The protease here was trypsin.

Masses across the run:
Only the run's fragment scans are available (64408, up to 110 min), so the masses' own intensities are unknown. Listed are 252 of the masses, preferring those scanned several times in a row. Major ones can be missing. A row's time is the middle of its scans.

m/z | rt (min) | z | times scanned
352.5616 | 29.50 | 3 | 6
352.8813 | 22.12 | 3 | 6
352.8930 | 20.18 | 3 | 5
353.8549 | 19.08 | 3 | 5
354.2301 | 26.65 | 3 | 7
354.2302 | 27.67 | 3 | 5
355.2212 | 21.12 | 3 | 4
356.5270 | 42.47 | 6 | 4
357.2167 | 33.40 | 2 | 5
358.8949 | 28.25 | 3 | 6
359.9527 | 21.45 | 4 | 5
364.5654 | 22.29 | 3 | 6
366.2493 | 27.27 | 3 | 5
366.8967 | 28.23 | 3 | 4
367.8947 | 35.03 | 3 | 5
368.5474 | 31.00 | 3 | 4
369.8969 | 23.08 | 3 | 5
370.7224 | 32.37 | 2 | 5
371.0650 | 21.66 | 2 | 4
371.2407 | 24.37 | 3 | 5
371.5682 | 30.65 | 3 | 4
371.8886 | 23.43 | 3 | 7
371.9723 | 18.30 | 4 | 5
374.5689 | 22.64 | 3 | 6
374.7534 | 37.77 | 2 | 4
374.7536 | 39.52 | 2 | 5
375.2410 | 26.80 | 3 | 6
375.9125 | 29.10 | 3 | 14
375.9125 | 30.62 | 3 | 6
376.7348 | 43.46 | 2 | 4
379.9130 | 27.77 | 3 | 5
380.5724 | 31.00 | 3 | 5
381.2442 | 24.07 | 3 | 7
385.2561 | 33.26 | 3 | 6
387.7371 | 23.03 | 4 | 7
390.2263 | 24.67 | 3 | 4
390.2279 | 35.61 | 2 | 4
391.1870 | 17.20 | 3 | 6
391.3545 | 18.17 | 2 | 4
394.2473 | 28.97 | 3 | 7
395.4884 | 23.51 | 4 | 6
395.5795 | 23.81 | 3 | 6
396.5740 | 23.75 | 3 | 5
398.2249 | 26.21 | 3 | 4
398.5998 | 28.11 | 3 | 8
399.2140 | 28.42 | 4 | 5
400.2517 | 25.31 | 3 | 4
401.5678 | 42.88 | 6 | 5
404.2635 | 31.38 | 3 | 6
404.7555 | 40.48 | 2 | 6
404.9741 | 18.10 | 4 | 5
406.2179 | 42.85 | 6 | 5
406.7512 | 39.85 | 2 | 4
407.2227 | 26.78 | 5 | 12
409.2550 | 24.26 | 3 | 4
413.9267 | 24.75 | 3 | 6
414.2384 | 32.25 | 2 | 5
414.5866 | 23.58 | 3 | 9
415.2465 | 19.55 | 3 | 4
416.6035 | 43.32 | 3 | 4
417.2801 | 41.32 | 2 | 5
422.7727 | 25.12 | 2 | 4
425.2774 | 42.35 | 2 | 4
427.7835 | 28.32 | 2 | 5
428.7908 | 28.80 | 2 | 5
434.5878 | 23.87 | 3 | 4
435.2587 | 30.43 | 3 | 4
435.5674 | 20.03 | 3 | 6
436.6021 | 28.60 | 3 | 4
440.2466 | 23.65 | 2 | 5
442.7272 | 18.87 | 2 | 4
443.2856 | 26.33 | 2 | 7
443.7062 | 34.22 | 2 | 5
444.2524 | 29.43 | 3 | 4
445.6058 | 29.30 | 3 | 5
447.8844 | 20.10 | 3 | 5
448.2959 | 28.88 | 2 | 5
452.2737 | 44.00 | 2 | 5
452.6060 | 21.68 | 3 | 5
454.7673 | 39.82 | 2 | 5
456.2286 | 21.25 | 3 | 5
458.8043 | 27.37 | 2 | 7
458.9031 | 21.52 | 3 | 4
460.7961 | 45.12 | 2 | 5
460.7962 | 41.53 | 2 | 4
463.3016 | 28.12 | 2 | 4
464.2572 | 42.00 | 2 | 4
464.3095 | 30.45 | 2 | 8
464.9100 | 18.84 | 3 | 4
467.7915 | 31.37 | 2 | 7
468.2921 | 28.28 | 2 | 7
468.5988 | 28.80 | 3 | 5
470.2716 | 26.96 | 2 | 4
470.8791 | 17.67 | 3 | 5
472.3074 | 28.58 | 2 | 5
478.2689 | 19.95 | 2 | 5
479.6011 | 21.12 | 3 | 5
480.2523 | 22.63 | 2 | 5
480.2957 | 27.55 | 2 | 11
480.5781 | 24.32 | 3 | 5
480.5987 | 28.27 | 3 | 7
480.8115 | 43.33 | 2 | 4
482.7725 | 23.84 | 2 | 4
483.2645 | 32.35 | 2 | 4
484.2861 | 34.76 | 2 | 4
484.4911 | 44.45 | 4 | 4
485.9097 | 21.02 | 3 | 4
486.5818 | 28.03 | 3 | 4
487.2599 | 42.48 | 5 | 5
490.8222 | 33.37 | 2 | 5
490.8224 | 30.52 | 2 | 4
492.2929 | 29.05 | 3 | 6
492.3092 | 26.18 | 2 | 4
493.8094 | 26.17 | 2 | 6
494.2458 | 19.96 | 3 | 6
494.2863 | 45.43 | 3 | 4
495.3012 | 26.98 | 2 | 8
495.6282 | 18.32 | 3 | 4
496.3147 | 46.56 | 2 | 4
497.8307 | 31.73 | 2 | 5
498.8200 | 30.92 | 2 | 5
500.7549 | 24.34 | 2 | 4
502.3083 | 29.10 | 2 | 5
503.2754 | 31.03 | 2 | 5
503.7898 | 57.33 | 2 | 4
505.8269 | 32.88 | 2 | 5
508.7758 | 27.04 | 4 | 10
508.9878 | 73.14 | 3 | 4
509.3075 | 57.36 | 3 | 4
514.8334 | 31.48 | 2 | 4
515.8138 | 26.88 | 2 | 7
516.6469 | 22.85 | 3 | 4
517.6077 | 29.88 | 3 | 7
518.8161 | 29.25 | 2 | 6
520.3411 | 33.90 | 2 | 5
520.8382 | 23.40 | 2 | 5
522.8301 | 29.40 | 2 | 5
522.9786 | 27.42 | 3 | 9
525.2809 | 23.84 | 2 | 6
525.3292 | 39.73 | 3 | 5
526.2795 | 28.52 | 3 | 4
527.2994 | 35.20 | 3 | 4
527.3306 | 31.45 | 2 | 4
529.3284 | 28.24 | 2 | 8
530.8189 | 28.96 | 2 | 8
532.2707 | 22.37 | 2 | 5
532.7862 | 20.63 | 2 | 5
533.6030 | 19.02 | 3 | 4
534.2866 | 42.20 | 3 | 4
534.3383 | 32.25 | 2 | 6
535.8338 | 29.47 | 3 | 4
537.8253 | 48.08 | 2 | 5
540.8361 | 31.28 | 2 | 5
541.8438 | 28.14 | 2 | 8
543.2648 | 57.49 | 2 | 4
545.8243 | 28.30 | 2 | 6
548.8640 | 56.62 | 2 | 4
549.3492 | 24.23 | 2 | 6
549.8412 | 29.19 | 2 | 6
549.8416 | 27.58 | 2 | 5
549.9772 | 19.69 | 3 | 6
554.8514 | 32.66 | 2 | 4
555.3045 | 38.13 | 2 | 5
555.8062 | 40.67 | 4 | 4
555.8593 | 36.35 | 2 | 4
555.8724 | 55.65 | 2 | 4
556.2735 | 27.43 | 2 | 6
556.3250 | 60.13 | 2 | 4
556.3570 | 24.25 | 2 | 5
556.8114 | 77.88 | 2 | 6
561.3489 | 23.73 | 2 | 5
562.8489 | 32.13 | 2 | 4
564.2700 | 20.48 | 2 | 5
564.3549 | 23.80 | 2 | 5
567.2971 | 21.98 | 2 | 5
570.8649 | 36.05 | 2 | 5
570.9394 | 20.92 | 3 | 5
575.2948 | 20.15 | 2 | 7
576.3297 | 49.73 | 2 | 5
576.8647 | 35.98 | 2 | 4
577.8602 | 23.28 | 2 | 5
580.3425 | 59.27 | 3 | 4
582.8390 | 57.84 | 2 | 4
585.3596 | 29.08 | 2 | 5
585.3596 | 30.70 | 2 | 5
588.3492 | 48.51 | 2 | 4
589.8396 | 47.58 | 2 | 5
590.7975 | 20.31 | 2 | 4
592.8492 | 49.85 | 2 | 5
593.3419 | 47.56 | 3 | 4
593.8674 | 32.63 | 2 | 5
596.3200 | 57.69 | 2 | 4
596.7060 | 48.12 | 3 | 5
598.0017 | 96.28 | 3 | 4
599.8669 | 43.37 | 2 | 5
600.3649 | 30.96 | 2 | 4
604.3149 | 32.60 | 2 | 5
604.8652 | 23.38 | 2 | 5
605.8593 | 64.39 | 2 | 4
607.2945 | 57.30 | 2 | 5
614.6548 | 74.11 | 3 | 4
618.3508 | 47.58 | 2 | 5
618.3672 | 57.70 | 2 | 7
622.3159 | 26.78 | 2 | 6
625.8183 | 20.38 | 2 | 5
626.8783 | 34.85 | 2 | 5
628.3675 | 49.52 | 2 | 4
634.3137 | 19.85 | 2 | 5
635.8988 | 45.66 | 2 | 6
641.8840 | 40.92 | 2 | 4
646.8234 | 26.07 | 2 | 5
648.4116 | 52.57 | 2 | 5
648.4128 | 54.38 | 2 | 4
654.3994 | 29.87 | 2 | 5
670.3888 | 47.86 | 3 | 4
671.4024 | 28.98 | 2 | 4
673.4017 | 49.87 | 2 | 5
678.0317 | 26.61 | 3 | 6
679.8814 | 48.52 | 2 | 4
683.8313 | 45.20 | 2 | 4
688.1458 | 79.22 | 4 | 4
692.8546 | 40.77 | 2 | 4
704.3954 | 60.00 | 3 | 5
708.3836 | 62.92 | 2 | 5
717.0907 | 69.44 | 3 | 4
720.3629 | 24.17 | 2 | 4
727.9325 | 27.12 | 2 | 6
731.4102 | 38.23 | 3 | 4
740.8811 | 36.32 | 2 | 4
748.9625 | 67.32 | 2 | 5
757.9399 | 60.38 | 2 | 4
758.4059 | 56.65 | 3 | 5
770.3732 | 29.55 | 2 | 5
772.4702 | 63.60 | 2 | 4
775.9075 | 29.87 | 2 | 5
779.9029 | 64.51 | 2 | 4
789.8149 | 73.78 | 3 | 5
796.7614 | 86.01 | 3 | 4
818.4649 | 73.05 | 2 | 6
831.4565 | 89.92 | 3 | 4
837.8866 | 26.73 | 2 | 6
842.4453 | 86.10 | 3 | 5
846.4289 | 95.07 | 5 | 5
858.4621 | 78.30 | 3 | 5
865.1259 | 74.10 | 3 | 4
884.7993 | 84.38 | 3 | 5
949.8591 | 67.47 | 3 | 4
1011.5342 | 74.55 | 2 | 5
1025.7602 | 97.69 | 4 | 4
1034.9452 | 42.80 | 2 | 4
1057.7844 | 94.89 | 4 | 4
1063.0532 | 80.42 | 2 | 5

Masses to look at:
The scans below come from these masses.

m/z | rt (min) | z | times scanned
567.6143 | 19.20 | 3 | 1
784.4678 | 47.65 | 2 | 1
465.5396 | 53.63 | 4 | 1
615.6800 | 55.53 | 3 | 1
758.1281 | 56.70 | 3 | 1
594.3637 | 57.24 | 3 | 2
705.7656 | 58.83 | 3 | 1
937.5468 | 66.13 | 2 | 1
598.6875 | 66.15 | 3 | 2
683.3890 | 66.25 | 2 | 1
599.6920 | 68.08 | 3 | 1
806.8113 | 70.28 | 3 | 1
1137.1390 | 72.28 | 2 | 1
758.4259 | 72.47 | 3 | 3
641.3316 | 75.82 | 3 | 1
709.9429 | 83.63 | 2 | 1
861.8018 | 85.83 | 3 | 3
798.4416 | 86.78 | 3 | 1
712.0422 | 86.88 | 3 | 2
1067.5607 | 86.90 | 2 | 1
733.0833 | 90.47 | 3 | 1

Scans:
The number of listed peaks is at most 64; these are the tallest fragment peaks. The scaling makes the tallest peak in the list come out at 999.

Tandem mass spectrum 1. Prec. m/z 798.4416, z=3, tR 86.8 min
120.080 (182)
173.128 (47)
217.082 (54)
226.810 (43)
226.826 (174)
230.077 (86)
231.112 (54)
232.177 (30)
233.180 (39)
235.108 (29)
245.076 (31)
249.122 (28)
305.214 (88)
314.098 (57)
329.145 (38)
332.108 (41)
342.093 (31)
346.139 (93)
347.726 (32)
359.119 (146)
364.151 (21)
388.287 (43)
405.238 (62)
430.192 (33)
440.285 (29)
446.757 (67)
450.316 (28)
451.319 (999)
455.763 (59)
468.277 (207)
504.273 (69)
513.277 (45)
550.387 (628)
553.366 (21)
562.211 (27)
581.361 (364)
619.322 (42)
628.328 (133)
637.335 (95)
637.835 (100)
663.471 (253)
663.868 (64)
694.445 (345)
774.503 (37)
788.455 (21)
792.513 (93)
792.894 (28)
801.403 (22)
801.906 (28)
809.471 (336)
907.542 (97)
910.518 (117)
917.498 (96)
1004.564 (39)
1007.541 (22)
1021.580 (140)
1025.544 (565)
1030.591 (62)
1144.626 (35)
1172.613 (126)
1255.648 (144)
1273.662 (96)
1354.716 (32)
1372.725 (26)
Annotated peaks: immonium F (120.080), internal DT (217.082), internal ND (230.077), internal FT-H2O (231.112), internal DE (245.076), internal FT (249.122), intact tag (305.214), internal DTD-H2O (314.098), internal VND (329.145), internal DTD (332.108), internal TDF-H2O (346.139), internal NDE (359.119), internal TDF (364.151), internal TVND (430.192), a1 (440.285), y1 (451.319), b1 (468.277), y2 (550.387), a2 (553.366), b2 (581.361), y3 (663.471), b3 (694.445), y4-H2O (774.503), y4 (792.513), b4 (809.471), y5 (907.542), b5 (910.518), y6-NH3 (1004.564), b6-H2O (1007.541), y6 (1021.580), b6 (1025.544), a7 (1144.626), b7 (1172.613), b8-H2O (1255.648), b8 (1273.662), b9-H2O (1354.716), b9 (1372.725)
Call: (+304.21)-YLLDTDFTVNDELVK(+304.21) [very high]

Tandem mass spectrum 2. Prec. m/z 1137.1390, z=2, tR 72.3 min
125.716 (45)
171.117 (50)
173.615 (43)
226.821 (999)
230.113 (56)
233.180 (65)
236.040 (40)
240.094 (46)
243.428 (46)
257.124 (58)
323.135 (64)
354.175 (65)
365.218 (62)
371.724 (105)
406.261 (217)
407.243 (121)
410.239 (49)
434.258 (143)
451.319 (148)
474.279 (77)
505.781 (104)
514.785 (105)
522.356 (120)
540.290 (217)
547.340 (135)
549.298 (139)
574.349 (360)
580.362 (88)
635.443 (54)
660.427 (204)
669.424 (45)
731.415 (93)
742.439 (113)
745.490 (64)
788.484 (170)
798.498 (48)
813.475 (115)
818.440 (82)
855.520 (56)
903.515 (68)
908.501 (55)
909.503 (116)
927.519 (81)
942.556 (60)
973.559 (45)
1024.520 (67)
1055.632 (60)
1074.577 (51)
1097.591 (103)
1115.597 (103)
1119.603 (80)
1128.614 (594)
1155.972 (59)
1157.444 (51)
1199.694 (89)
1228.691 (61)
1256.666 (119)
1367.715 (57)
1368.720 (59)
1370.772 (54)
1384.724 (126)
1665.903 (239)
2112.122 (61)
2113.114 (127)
Annotated peaks: a1 (406.261), b1 (434.258), y1 (451.319), y2 (522.356), b2 (547.340), y3 (635.443), b3 (660.427), b4 (788.484), y4 (798.498), y5 (855.520), b5 (903.515), y6 (942.556), y7 (1055.632), b7 (1074.577), prec-NH3^2 (1128.614), y9 (1199.694), y11 (1370.772)
Call: (+304.21)-EIIQN(+0.98)GNGSISGYLAK(+304.21) [high]

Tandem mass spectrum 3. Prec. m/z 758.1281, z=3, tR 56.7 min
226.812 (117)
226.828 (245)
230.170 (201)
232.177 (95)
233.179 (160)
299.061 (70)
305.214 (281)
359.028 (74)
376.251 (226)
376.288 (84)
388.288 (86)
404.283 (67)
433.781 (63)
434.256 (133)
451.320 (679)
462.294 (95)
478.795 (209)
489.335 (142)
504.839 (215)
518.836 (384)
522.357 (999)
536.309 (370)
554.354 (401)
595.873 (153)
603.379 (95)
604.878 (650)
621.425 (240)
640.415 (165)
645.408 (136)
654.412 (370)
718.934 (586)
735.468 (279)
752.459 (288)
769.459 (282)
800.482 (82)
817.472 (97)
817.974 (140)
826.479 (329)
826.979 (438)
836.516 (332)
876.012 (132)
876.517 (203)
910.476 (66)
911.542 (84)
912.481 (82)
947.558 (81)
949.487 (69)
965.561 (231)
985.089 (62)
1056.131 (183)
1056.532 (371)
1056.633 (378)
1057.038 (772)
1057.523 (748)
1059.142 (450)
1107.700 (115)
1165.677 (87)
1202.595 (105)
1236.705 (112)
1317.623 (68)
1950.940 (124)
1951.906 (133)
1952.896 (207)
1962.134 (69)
Annotated peaks: intact tag (305.214), b2^2 (433.781), b1 (434.256), y1 (451.320), b3^2 (462.294), b4^2 (518.836), y2 (522.357), b5^2 (554.354), b6-H2O^2 (595.873), b6^2 (604.878), y3 (621.425), b7-H2O^2 (645.408), b7^2 (654.412), b8^2 (718.934), y4 (735.468), prec-NH3^3 (752.459), b9^2 (769.459), b10-H2O^2 (817.472), b10-NH3^2 (817.974), b10^2 (826.479), b10^2 iso1 (826.979), y5 (836.516), b11^2 (876.012), b11^2 iso1 (876.517), y6 (965.561), b5 (1107.700), y8 (1165.677), y9 (1236.705)
Call: (+304.21)-EK(+304.21)GIATVETNVAK(+304.21) [very high]
Apparently also in the isolation window: (+304.21)-AINYGYTDDRVYSK(+304.21), charge 3, m/z 758.41; its peaks: b2 (489.335), b3 (603.379), y4 (800.482), b8 (1202.595), b9 (1317.623)

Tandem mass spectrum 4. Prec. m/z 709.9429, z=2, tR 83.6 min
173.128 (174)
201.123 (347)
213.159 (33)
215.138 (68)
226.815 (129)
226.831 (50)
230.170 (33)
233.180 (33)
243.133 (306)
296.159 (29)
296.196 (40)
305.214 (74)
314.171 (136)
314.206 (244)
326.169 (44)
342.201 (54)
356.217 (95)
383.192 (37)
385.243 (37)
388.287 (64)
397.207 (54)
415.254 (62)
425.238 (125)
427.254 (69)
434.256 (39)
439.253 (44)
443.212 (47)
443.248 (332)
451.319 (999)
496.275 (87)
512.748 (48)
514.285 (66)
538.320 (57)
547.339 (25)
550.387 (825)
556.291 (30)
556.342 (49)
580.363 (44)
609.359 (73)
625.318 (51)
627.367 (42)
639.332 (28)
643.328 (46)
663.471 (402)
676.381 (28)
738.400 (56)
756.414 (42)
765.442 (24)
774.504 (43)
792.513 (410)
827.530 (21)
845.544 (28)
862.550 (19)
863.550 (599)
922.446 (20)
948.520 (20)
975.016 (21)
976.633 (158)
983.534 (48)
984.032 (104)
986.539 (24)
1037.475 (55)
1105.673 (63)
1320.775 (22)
Annotated peaks: a2 (173.128), b2 (201.123), internal VL (213.159), internal LE-CO (215.138), internal LE (243.133), internal EIA-H2O (296.159), b3-H2O (296.196), intact tag (305.214), internal EIA (314.171), b3 (314.206), internal VLE (342.201), internal LEI (356.217), a4 (415.254), b4-H2O (425.238), internal LEIA (427.254), internal EIAE (443.212), b4 (443.248), y1 (451.319), b5-H2O (538.320), y2 (550.387), b6-H2O (609.359), b6 (627.367), y3 (663.471), b7-H2O (738.400), b7 (756.414), y4-H2O (774.504), y4 (792.513), y5-H2O (845.544), y5 (863.550), y6 (976.633), y7 (1105.673)
Call: TVLEIAELVK(+304.21) [very high]

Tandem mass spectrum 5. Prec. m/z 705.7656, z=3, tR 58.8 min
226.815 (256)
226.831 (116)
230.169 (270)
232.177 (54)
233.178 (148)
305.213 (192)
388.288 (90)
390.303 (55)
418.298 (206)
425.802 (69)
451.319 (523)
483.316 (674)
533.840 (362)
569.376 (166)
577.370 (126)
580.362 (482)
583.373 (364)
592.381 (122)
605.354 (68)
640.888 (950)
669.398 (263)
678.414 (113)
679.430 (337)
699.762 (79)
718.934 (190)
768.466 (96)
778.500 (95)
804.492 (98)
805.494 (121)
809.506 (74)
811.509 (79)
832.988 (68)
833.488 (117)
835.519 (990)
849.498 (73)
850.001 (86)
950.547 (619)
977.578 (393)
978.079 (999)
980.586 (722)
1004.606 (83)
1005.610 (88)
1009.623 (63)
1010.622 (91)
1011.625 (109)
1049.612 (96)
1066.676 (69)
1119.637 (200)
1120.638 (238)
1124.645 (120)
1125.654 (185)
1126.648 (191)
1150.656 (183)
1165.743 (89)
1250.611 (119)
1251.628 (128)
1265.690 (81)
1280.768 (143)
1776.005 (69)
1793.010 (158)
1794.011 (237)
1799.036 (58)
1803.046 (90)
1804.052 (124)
Annotated peaks: intact tag (305.213), a1 (390.303), b1 (418.298), b2^2 (425.802), y1 (451.319), b3^2 (483.316), b4^2 (533.840), y2 (580.362), b5^2 (583.373), y3 (679.430), prec-NH3^3 (699.762), y4 (778.500), y5 (835.519), b4 (1066.676), b5 (1165.743)
Call: (+304.21)-LK(+304.21)DTVNGVVEK(+304.21) picked at isotope +1 [high]

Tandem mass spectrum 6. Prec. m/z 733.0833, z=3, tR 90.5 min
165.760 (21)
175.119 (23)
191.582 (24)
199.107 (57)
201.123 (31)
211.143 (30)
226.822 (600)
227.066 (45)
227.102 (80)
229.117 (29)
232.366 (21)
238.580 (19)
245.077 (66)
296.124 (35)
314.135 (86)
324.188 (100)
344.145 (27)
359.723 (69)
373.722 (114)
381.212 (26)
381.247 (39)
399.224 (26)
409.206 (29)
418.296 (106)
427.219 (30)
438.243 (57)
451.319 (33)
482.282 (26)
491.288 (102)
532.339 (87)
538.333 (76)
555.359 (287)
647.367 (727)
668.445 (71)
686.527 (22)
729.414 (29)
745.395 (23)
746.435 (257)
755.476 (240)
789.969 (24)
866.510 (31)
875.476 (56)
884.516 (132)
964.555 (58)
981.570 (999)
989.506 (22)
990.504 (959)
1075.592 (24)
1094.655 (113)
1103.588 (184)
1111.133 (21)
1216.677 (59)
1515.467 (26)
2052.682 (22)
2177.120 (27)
Annotated peaks: y1 (175.119), internal PE-CO (199.107), internal SL (201.123), internal LP (211.143), internal ED-H2O (227.066), internal PE (227.102), internal VE (229.117), internal ED (245.077), internal PES-H2O (296.124), internal PES (314.135), internal DVE (344.145), internal LPLG (381.247), b1 (418.296), internal LPES (427.219), y9-H2O^2 (482.282), y9^2 (491.288), b2 (532.339), y5-NH3 (538.333), y5 (555.359), b3 (647.367), y6 (668.445), b4-NH3 (729.414), b4 (746.435), y7 (755.476), y8-H2O (866.510), b5 (875.476), y8 (884.516), y9 (981.570), b6 (990.504), a7 (1075.592), y10 (1094.655), b7 (1103.588), b8 (1216.677)
Call: (+304.21)-LNDVEDILPESLPLGIR [very high]

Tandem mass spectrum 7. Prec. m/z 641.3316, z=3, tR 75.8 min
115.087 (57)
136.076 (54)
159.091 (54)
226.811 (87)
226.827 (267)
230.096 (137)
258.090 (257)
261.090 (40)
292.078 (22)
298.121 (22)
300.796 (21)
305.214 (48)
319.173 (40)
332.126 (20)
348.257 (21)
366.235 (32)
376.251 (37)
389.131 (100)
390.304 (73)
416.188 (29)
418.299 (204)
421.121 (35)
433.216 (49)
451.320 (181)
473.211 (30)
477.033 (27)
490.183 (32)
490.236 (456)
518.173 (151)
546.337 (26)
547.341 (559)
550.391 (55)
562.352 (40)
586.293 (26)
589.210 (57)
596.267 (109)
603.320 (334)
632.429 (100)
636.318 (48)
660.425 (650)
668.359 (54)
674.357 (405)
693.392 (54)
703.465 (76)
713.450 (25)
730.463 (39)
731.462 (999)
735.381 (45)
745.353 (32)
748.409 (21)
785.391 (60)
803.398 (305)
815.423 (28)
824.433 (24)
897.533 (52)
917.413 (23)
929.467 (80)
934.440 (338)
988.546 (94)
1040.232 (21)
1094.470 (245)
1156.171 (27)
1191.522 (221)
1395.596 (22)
Annotated peaks: internal PC(+57.02)-CO (230.096), internal PC(+57.02) (258.090), internal ME (261.090), internal C(+57.02)M (292.078), intact tag (305.214), y3 (319.173), internal MEA (332.126), internal PC(+57.02)M (389.131), a1 (390.304), y4-NH3 (416.188), b1 (418.299), internal C(+57.02)ME (421.121), y4 (433.216), y5-NH3 (473.211), y5 (490.236), internal PC(+57.02)ME (518.173), b2 (547.341), y6-NH3 (586.293), internal PC(+57.02)MEA (589.210), y11^2 (596.267), y6 (603.320), a3 (632.429), b3 (660.425), y7 (674.357), a4 (703.465), b4-H2O (713.450), b4 (731.462), y8-H2O (785.391), y8 (803.398), y9-NH3 (917.413), y9 (934.440), b6 (988.546), y10 (1094.470), y11 (1191.522)
Call: (+304.21)-IELAPC(+57.02)MEALGNSGR [very high]

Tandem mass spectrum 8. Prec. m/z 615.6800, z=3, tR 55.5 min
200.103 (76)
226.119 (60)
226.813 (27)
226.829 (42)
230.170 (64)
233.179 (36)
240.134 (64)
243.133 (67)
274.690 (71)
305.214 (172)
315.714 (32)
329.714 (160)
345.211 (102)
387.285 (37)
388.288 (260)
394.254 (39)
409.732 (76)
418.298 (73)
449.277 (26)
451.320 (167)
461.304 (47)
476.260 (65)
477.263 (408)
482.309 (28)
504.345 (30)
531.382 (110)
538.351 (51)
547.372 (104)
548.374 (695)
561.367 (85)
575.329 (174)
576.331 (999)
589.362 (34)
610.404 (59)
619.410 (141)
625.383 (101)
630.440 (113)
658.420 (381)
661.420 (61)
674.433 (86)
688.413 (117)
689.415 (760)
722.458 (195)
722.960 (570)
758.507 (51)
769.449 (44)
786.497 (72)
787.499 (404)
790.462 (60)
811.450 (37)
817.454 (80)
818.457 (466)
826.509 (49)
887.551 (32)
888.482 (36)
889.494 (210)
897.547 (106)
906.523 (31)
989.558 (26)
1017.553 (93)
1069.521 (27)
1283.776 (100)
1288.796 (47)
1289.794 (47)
Annotated peaks: intact tag (305.214), b1 (418.298), y1 (451.320), b2 (531.382), y2 (538.351), y3 (625.383), b4 (758.507), y5 (811.450), b5 (887.551), b6-NH3 (1017.553), y7-H2O (1069.521)
Call: (+304.21)-IIVQEM(+15.99)GESSK(+304.21) [high]
Apparently also in the isolation window: (+304.21)-GDVLEAQPGAK(+304.21)PAAPK(+304.21), charge 4, m/z 616.12; its peaks: b2 (477.263), y2 (548.374), b3 (576.331), y3 (619.410), b4 (689.415), y5 (787.499), b5 (818.457), b6 (889.494)

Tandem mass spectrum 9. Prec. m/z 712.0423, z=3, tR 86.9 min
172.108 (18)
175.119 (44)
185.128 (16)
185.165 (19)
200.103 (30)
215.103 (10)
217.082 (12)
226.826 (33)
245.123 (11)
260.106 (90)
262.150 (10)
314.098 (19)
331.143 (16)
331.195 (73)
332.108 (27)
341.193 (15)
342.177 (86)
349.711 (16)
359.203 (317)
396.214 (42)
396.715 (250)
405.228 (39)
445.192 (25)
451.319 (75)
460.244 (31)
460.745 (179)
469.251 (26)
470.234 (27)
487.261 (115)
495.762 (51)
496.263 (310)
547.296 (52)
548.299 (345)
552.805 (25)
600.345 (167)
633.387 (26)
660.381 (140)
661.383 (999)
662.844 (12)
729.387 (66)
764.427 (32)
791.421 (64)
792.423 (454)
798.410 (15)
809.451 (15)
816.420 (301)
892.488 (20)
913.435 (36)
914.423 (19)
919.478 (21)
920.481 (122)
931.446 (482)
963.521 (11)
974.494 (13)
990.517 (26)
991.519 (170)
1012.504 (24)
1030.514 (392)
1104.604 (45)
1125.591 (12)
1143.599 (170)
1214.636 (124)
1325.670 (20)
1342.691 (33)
Annotated peaks: internal QA-CO (172.108), y1 (175.119), internal AL (185.128), internal QA (200.103), internal VD (215.103), internal SE (217.082), y2-NH3 (245.123), internal MQ (260.106), y2 (262.150), internal DSE-H2O (314.098), internal MQA (331.143), internal DSE (332.108), y3-H2O (341.193), y3-NH3 (342.177), y3 (359.203), internal DSEL (445.192), y4-H2O (469.251), y4-NH3 (470.234), y4 (487.261), b3 (548.299), y5 (600.345), a4 (633.387), b4 (661.383), y12-H2O^2 (662.844), y6 (729.387), a5 (764.427), b5 (792.423), y7-H2O (798.410), y7 (816.420), a6 (892.488), y8-H2O (913.435), y8-NH3 (914.423), b6 (920.481), y8 (931.446), a7 (963.521), b7-NH3 (974.494), b7 (991.519), y9-H2O (1012.504), y9 (1030.514), b8 (1104.604), y10-H2O (1125.591), y10 (1143.599), y11 (1214.636), y12-NH3 (1325.670), y12 (1342.691)
Call: (+304.21)-GADLMQALVDSELQPSR [very high]

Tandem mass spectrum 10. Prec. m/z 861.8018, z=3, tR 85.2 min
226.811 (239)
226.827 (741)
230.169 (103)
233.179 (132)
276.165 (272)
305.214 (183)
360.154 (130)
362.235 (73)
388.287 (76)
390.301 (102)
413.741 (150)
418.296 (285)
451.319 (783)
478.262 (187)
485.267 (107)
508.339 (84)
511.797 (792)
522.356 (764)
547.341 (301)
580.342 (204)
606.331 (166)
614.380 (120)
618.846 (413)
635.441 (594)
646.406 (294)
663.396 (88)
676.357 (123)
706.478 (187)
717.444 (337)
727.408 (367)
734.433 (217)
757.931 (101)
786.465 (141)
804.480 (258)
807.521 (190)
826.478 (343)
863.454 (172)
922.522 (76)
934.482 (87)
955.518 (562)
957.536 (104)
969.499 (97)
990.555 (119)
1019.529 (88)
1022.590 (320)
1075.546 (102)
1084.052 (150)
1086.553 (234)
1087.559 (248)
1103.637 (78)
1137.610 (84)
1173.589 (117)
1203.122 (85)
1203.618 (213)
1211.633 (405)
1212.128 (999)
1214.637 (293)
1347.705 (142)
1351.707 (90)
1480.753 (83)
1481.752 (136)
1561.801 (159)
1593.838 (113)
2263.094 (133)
Annotated peaks: y2 (276.165), intact tag (305.214), a1 (390.301), b1 (418.296), y6^2 (511.797), b2 (547.341), y8^2 (618.846), b3 (646.406), y9^2 (676.357), b4 (717.444), b5-H2O (786.465), b5 (804.480), y14^2 (969.499), b6 (990.555), y6 (1022.590), b7 (1103.637), y7 (1137.610), b9 (1347.705), y9 (1351.707), y10 (1480.753), y10 iso1 (1481.752), b11 (1561.801), y11 (1593.838)
Call: (+304.21)-LEVASWLEDVDGK(+304.21)QETR [very high]
Apparently also in the isolation window: (+304.21)-GFAFVEMSTDDEAATAIAK(+304.21), charge 3, m/z 861.45; its peaks: y1 (451.319), y2 (522.356), b3 (580.342), y3 (635.441), y4 (706.478), b4 (727.408), y5 (807.521), b5 (826.478), b6 (955.518), b7 (1086.553), b8 (1173.589)

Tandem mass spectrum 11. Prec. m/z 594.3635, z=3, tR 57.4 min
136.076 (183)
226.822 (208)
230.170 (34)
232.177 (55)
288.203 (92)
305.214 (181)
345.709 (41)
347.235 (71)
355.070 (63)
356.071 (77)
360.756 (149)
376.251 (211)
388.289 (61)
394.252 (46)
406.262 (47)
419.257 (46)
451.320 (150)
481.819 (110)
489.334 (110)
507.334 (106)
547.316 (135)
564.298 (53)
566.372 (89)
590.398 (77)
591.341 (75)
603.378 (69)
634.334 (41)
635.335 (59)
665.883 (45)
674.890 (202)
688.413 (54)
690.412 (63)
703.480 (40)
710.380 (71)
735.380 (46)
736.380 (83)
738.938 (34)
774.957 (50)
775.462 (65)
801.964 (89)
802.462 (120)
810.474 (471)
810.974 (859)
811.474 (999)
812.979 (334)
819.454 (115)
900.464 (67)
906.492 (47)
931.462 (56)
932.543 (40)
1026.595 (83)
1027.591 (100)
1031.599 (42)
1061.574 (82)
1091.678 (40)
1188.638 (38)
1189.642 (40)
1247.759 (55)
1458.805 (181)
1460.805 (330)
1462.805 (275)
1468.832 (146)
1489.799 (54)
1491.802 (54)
Annotated peaks: intact tag (305.214), y3^2 (360.756), b1 (406.262), y1 (451.320), y5^2 (481.819), y2-NH3 (590.398), b3 (591.341), b9^2 (665.883), y9^2 (688.413), b4 (690.412), y3-NH3 (703.480), b5 (819.454), b6 (932.543), b7 (1061.574), y6 (1091.678), y8 (1247.759)
Call: (+304.21)-TQGVELEIRK(+304.21) [high]

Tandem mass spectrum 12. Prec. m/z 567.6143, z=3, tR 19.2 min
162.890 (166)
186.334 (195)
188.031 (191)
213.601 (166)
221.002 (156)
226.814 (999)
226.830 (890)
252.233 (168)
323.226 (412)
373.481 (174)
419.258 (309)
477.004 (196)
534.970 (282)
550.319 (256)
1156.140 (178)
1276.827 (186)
Annotated peaks: no assignments
Call: no peptide assigned

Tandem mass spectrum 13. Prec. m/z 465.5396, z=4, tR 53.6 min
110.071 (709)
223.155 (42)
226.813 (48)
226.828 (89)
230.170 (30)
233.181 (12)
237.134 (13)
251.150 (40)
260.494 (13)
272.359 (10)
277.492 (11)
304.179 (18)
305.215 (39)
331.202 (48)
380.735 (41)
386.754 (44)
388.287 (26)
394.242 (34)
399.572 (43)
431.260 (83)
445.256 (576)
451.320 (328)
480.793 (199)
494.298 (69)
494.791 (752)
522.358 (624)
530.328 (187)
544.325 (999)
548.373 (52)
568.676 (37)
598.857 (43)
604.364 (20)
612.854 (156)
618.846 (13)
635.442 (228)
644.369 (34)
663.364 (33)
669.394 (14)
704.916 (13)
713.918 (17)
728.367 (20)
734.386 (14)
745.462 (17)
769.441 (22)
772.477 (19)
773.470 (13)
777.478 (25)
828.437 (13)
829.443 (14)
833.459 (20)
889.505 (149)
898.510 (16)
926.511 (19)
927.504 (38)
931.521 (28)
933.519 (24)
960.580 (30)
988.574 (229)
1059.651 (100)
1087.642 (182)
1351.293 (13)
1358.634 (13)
Annotated peaks: immonium H (110.071), internal HL-CO (223.155), internal VH (237.134), internal HL (251.150), intact tag (305.215), b3^2 (331.202), b4^2 (380.735), y4^2 (386.754), b5^2 (445.256), y1 (451.320), b6^2 (494.791), y2 (522.358), b7^2 (544.325), b8^2 (612.854), y3 (635.442), b3-NH3 (644.369), b9^2 (669.394), b10^2 (704.916), b5 (889.505), a6 (960.580), b6 (988.574), a7 (1059.651), b7 (1087.642)
Call: (+304.21)-RAEVEVVHLAK(+304.21) [very high]

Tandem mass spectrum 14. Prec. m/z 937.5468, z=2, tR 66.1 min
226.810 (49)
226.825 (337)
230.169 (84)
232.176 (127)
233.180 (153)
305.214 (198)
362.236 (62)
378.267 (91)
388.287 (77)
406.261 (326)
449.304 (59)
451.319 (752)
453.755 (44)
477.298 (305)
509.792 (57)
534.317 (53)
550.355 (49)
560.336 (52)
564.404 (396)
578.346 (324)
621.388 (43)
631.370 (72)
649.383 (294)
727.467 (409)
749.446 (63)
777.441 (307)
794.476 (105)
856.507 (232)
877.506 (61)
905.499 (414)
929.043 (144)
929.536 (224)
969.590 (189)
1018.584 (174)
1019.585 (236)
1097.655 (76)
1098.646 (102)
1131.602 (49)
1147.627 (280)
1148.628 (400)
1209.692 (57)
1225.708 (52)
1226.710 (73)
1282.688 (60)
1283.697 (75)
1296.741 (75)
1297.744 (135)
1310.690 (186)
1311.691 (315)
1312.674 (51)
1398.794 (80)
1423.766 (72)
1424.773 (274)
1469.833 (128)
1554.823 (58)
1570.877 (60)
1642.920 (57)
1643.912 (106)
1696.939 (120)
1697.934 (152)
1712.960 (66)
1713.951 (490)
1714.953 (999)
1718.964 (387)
Annotated peaks: intact tag (305.214), a1 (378.267), b1 (406.261), a2 (449.304), y1 (451.319), b2 (477.298), a3 (550.355), b3-H2O (560.336), y2 (564.404), b3 (578.346), a4 (621.388), b4-H2O (631.370), b4 (649.383), y3 (727.467), a5 (749.446), b5 (777.441), y4 (856.507), a6 (877.506), b6 (905.499), y5 (969.590), b7 (1018.584), y6 (1097.655), b8 (1147.627), y7 (1225.708), y7 iso1 (1226.710), a9 (1282.688), a9 iso1 (1283.697), y8 (1296.741), b9 (1310.690), b10 (1423.766)
Call: (+304.21)-TATAQQLEYLK(+304.21) [very high]

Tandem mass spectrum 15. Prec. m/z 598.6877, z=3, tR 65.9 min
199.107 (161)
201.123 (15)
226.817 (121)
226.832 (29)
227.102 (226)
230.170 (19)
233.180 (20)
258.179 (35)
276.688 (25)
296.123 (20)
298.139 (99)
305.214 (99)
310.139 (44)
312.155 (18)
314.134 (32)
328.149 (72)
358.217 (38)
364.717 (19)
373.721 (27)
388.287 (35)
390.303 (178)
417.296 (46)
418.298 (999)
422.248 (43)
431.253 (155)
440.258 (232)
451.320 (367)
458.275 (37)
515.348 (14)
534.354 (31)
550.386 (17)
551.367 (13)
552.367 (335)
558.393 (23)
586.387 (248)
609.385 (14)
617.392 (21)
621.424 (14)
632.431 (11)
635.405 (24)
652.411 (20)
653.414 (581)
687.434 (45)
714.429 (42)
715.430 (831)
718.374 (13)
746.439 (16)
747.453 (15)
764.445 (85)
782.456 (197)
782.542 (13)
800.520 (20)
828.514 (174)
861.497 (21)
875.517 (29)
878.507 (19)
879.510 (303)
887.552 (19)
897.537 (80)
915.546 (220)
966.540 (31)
Annotated peaks: internal PE-CO (199.107), internal LS (201.123), internal PE (227.102), y2^2 (276.688), internal SPE-H2O (296.123), internal PAE (298.139), intact tag (305.214), internal PET-H2O (310.139), internal SPE (314.134), internal PET (328.149), a1 (390.303), b1 (418.298), y5-H2O^2 (431.253), y5^2 (440.258), y1 (451.320), b2 (515.348), y2-H2O (534.354), y2 (552.367), a3 (558.393), b3 (586.387), y3-H2O (635.405), y3 (653.414), a4 (687.434), b4 (715.430), y4-H2O (764.445), y4 (782.456), a5 (800.520), b5 (828.514), y5-H2O (861.497), y5 (879.510), a6 (887.552), b6-H2O (897.537), b6 (915.546), y6 (966.540)
Call: (+304.21)-IPAELSPETTK(+304.21) [very high]
Apparently also in the isolation window: (+304.21)-ITLDQPEAAVK(+304.21), charge 3, m/z 598.36; its peaks: y2 (550.386), y3 (621.424), b3 (632.431), b4 (747.453), b5 (875.517)

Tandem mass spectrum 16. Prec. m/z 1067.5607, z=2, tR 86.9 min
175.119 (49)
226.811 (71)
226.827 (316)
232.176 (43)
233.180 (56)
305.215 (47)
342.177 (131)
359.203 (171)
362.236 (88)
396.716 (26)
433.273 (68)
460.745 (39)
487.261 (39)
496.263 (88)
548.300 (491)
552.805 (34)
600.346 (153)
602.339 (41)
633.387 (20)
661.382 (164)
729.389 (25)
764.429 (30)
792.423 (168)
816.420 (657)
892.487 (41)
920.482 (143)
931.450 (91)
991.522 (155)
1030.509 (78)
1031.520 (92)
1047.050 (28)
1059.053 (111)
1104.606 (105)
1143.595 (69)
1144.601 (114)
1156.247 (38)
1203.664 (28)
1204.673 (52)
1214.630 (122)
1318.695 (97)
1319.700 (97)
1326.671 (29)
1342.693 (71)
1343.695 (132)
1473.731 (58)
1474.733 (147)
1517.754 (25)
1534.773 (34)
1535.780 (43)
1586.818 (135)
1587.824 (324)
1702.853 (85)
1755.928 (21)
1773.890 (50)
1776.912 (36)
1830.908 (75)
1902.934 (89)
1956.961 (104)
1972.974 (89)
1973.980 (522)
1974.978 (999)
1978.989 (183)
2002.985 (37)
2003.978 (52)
The same neutral mass as scan 9, at another charge and at about the same time. Recurring here: scan 9's y5, y6, y7, y8, y9, y10, y11 and y12.
Annotated peaks: y1 (175.119), intact tag (305.215), y3-NH3 (342.177), y3 (359.203), b1 (362.236), b2 (433.273), y4 (487.261), b3 (548.300), y5 (600.346), a4 (633.387), b4 (661.382), y6 (729.389), a5 (764.429), b5 (792.423), y7 (816.420), a6 (892.487), b6 (920.482), y8 (931.450), b7 (991.522), y9 (1030.509), y9 iso1 (1031.520), prec-NH3^2 (1059.053), b8 (1104.606), y10 (1143.595), b9 (1203.664), y11 (1214.630), b10 (1318.695), b10 iso1 (1319.700), y12 (1342.693), y13 (1473.731), b12-NH3 (1517.754), b12 (1534.773), b12 iso1 (1535.780), y14 (1586.818)
Call: (+304.21)-GADLMQALVDSELQPSR [very high]

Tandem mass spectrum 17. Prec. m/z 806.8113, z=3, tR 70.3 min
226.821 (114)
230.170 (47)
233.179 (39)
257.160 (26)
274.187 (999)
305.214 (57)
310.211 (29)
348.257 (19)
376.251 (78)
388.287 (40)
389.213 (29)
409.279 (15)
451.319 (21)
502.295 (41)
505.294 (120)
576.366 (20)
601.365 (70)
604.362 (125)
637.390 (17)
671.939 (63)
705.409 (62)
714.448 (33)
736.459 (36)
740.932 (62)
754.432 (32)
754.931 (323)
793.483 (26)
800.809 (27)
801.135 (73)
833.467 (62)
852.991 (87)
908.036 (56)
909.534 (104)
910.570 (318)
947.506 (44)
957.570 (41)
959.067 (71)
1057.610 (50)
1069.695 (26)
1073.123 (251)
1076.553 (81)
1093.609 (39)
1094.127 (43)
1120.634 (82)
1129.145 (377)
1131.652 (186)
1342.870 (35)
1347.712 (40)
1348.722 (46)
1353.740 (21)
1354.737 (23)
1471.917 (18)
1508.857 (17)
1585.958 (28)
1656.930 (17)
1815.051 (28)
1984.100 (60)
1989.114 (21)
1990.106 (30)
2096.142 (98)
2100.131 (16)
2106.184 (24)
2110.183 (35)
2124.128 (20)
Annotated peaks: y2-NH3 (257.160), y2 (274.187), intact tag (305.214), internal PVI (310.211), a1 (348.257), b1 (376.251), y3 (389.213), internal PVIV (409.279), y4 (502.295), b2 (505.294), a3 (576.366), y5 (601.365), b3 (604.362), internal PVIVLD (637.390), y9^2 (671.939), b4 (705.409), y6 (714.448), y10^2 (736.459), b8^2 (754.931), y11^2 (793.483), prec-H2O^3 (800.809), prec-NH3^3 (801.135), b5 (833.467), b10^2 (852.991), y13^2 (908.036), b11^2 (909.534), y8 (910.570), b6 (947.506), y14^2 (957.570), b12^2 (959.067), b14^2 (1073.123), b7 (1076.553), y9 (1342.870), y10 (1471.917), b8 (1508.857), y11 (1585.958), y13 (1815.051)
Call: (+304.21)-AEVTQNEK(+304.21)PVIVLDVR [very high]

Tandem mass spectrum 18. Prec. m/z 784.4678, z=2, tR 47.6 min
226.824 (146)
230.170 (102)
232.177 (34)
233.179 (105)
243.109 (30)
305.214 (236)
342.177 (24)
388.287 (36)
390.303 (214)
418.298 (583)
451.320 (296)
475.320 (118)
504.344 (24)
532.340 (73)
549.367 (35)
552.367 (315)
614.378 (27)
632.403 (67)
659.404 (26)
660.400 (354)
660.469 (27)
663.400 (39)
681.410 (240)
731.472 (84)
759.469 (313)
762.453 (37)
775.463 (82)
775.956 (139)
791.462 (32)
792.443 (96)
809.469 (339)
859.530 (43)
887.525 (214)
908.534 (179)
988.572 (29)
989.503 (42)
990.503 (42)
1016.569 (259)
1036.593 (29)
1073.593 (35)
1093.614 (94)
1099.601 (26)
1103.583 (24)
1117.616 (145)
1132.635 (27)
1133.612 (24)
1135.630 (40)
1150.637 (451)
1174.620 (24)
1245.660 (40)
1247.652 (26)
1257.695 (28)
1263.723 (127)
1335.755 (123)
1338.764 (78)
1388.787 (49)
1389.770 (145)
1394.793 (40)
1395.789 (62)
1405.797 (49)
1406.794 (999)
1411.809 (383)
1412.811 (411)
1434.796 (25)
Annotated peaks: internal GGQ (243.109), intact tag (305.214), internal GGQV (342.177), a1 (390.303), b1 (418.298), y1 (451.320), b2 (475.320), a3 (504.344), b3 (532.340), y2 (552.367), a4 (632.403), b4 (660.400), y3-H2O (663.400), y3 (681.410), a5 (731.472), b5 (759.469), prec-H2O^2 (775.463), prec-NH3^2 (775.956), y4-H2O (791.462), y4-NH3 (792.443), y4 (809.469), a6 (859.530), b6 (887.525), y5 (908.534), a7 (988.572), b7 (1016.569), y6 (1036.593), y7 (1093.614), b8-H2O (1099.601), b8 (1117.616), y8-H2O (1132.635), y8-NH3 (1133.612), y8 (1150.637)
Call: (+304.21)-IGGQVQETK(+304.21) [very high]

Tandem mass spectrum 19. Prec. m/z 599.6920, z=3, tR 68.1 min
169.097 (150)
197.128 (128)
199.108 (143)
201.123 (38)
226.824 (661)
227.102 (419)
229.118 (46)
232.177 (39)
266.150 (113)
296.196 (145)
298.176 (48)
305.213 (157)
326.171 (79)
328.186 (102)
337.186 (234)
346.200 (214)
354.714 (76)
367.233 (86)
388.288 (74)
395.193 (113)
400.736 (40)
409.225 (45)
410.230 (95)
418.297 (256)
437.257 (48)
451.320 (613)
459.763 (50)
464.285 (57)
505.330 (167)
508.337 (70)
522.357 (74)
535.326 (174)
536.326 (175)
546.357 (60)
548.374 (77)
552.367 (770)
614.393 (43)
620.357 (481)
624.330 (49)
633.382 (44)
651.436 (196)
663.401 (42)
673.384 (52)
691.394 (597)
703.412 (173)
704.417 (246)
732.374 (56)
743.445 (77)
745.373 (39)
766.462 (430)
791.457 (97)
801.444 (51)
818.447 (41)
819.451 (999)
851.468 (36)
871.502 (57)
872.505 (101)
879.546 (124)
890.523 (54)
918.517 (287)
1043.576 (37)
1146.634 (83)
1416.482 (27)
Annotated peaks: internal VT (201.123), internal ID (229.118), intact tag (305.213), internal VID (328.186), b1 (418.297), y1 (451.320), b2 (505.330), y2 (552.367), b3 (620.357), y3 (651.436), a4 (663.401), b4-H2O (673.384), b4 (691.394), y4 (766.462), a5 (791.457), b5-H2O (801.444), b5 (819.451), y5 (879.546), a6 (890.523), b6 (918.517), b8 (1146.634)
Call: (+304.21)-LSN(+0.98)AQVIDVTK(+304.21) [very high]

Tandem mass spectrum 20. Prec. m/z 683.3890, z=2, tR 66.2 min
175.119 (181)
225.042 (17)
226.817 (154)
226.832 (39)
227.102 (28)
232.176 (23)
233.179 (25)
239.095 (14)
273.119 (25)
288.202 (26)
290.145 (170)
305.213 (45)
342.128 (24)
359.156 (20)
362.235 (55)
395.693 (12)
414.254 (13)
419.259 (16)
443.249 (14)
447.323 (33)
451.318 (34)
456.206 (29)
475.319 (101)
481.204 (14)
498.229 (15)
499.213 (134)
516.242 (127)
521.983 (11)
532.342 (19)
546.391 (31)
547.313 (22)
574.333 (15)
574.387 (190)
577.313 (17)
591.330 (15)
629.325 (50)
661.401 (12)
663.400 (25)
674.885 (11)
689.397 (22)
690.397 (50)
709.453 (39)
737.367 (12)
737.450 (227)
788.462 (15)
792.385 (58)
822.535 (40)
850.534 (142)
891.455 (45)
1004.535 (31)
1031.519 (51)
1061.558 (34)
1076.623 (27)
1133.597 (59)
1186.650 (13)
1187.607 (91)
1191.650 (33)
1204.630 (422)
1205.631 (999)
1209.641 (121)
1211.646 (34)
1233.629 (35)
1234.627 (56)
Annotated peaks: y1 (175.119), y2-NH3 (273.119), y2 (290.145), intact tag (305.213), internal PED (342.128), b1 (362.235), a2 (447.323), b2 (475.319), y4-H2O (498.229), y4-NH3 (499.213), y4 (516.242), a3 (546.391), b3 (574.387), y5 (629.325), a4 (709.453), b4 (737.450), y6 (792.385), a5 (822.535), b5 (850.534), y7 (891.455), y8 (1004.535), b7 (1076.623), b8 (1191.650)
Call: (+304.21)-GLVYLPEDR [very high]

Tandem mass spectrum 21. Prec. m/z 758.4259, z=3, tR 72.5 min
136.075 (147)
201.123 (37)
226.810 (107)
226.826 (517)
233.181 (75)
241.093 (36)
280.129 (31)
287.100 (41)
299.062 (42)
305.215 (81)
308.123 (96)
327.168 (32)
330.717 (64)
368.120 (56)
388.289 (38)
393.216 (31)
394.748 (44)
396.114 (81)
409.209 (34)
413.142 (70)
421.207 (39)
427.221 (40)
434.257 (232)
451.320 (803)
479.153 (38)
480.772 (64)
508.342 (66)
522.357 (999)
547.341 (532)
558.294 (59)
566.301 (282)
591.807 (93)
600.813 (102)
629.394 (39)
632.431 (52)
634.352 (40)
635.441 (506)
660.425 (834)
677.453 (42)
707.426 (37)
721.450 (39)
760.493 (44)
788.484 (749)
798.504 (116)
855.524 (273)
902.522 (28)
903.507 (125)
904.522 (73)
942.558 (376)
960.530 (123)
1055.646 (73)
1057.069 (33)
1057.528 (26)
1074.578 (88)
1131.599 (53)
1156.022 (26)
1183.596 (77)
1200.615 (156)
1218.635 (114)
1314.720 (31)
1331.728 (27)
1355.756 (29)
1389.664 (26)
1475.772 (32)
The same neutral mass as scan 2, at another charge and at about the same time. Shared peaks include scan 2's b7, y1, y2, y3, y4, y5, y6 and y7.
Annotated peaks: immonium Y (136.075), internal SI (201.123), internal N(+0.98)GN (287.100), intact tag (305.215), internal SGY (308.123), internal ISGY (421.207), b1 (434.257), y1 (451.320), y2 (522.357), b2 (547.341), a3 (632.431), y3 (635.441), b3 (660.425), a4 (760.493), b4 (788.484), y4 (798.504), y5 (855.524), b5 (903.507), y6 (942.558), b6 (960.530), y7 (1055.646), b7 (1074.578), b8 (1131.599), b9-H2O (1200.615), b9 (1218.635), b12 (1475.772)
Call: (+304.21)-EIIQN(+0.98)GNGSISGYLAK(+304.21) [very high]

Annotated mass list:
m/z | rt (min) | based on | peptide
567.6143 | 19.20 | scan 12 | unknown
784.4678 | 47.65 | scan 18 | (+304.21)-IGGQVQETK(+304.21)
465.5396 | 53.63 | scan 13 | (+304.21)-RAEVEVVHLAK(+304.21)
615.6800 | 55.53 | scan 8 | (+304.21)-IIVQEM(+15.99)GESSK(+304.21)
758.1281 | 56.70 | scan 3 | (+304.21)-EK(+304.21)GIATVETNVAK(+304.21)
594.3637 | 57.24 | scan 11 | (+304.21)-TQGVELEIRK(+304.21)
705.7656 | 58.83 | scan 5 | (+304.21)-LK(+304.21)DTVNGVVEK(+304.21) picked at isotope +1
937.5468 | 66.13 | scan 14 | (+304.21)-TATAQQLEYLK(+304.21)
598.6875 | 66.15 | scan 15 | (+304.21)-IPAELSPETTK(+304.21)
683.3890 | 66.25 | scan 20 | (+304.21)-GLVYLPEDR
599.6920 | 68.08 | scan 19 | (+304.21)-LSN(+0.98)AQVIDVTK(+304.21)
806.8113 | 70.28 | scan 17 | (+304.21)-AEVTQNEK(+304.21)PVIVLDVR
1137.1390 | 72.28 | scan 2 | (+304.21)-EIIQN(+0.98)GNGSISGYLAK(+304.21)
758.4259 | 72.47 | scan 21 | (+304.21)-EIIQN(+0.98)GNGSISGYLAK(+304.21)
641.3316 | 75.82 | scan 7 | (+304.21)-IELAPC(+57.02)MEALGNSGR
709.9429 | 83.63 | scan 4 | TVLEIAELVK(+304.21)
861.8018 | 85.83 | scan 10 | (+304.21)-LEVASWLEDVDGK(+304.21)QETR
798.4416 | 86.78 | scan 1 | (+304.21)-YLLDTDFTVNDELVK(+304.21)
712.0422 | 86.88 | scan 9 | (+304.21)-GADLMQALVDSELQPSR
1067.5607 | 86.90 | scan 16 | (+304.21)-GADLMQALVDSELQPSR
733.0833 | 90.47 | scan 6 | (+304.21)-LNDVEDILPESLPLGIR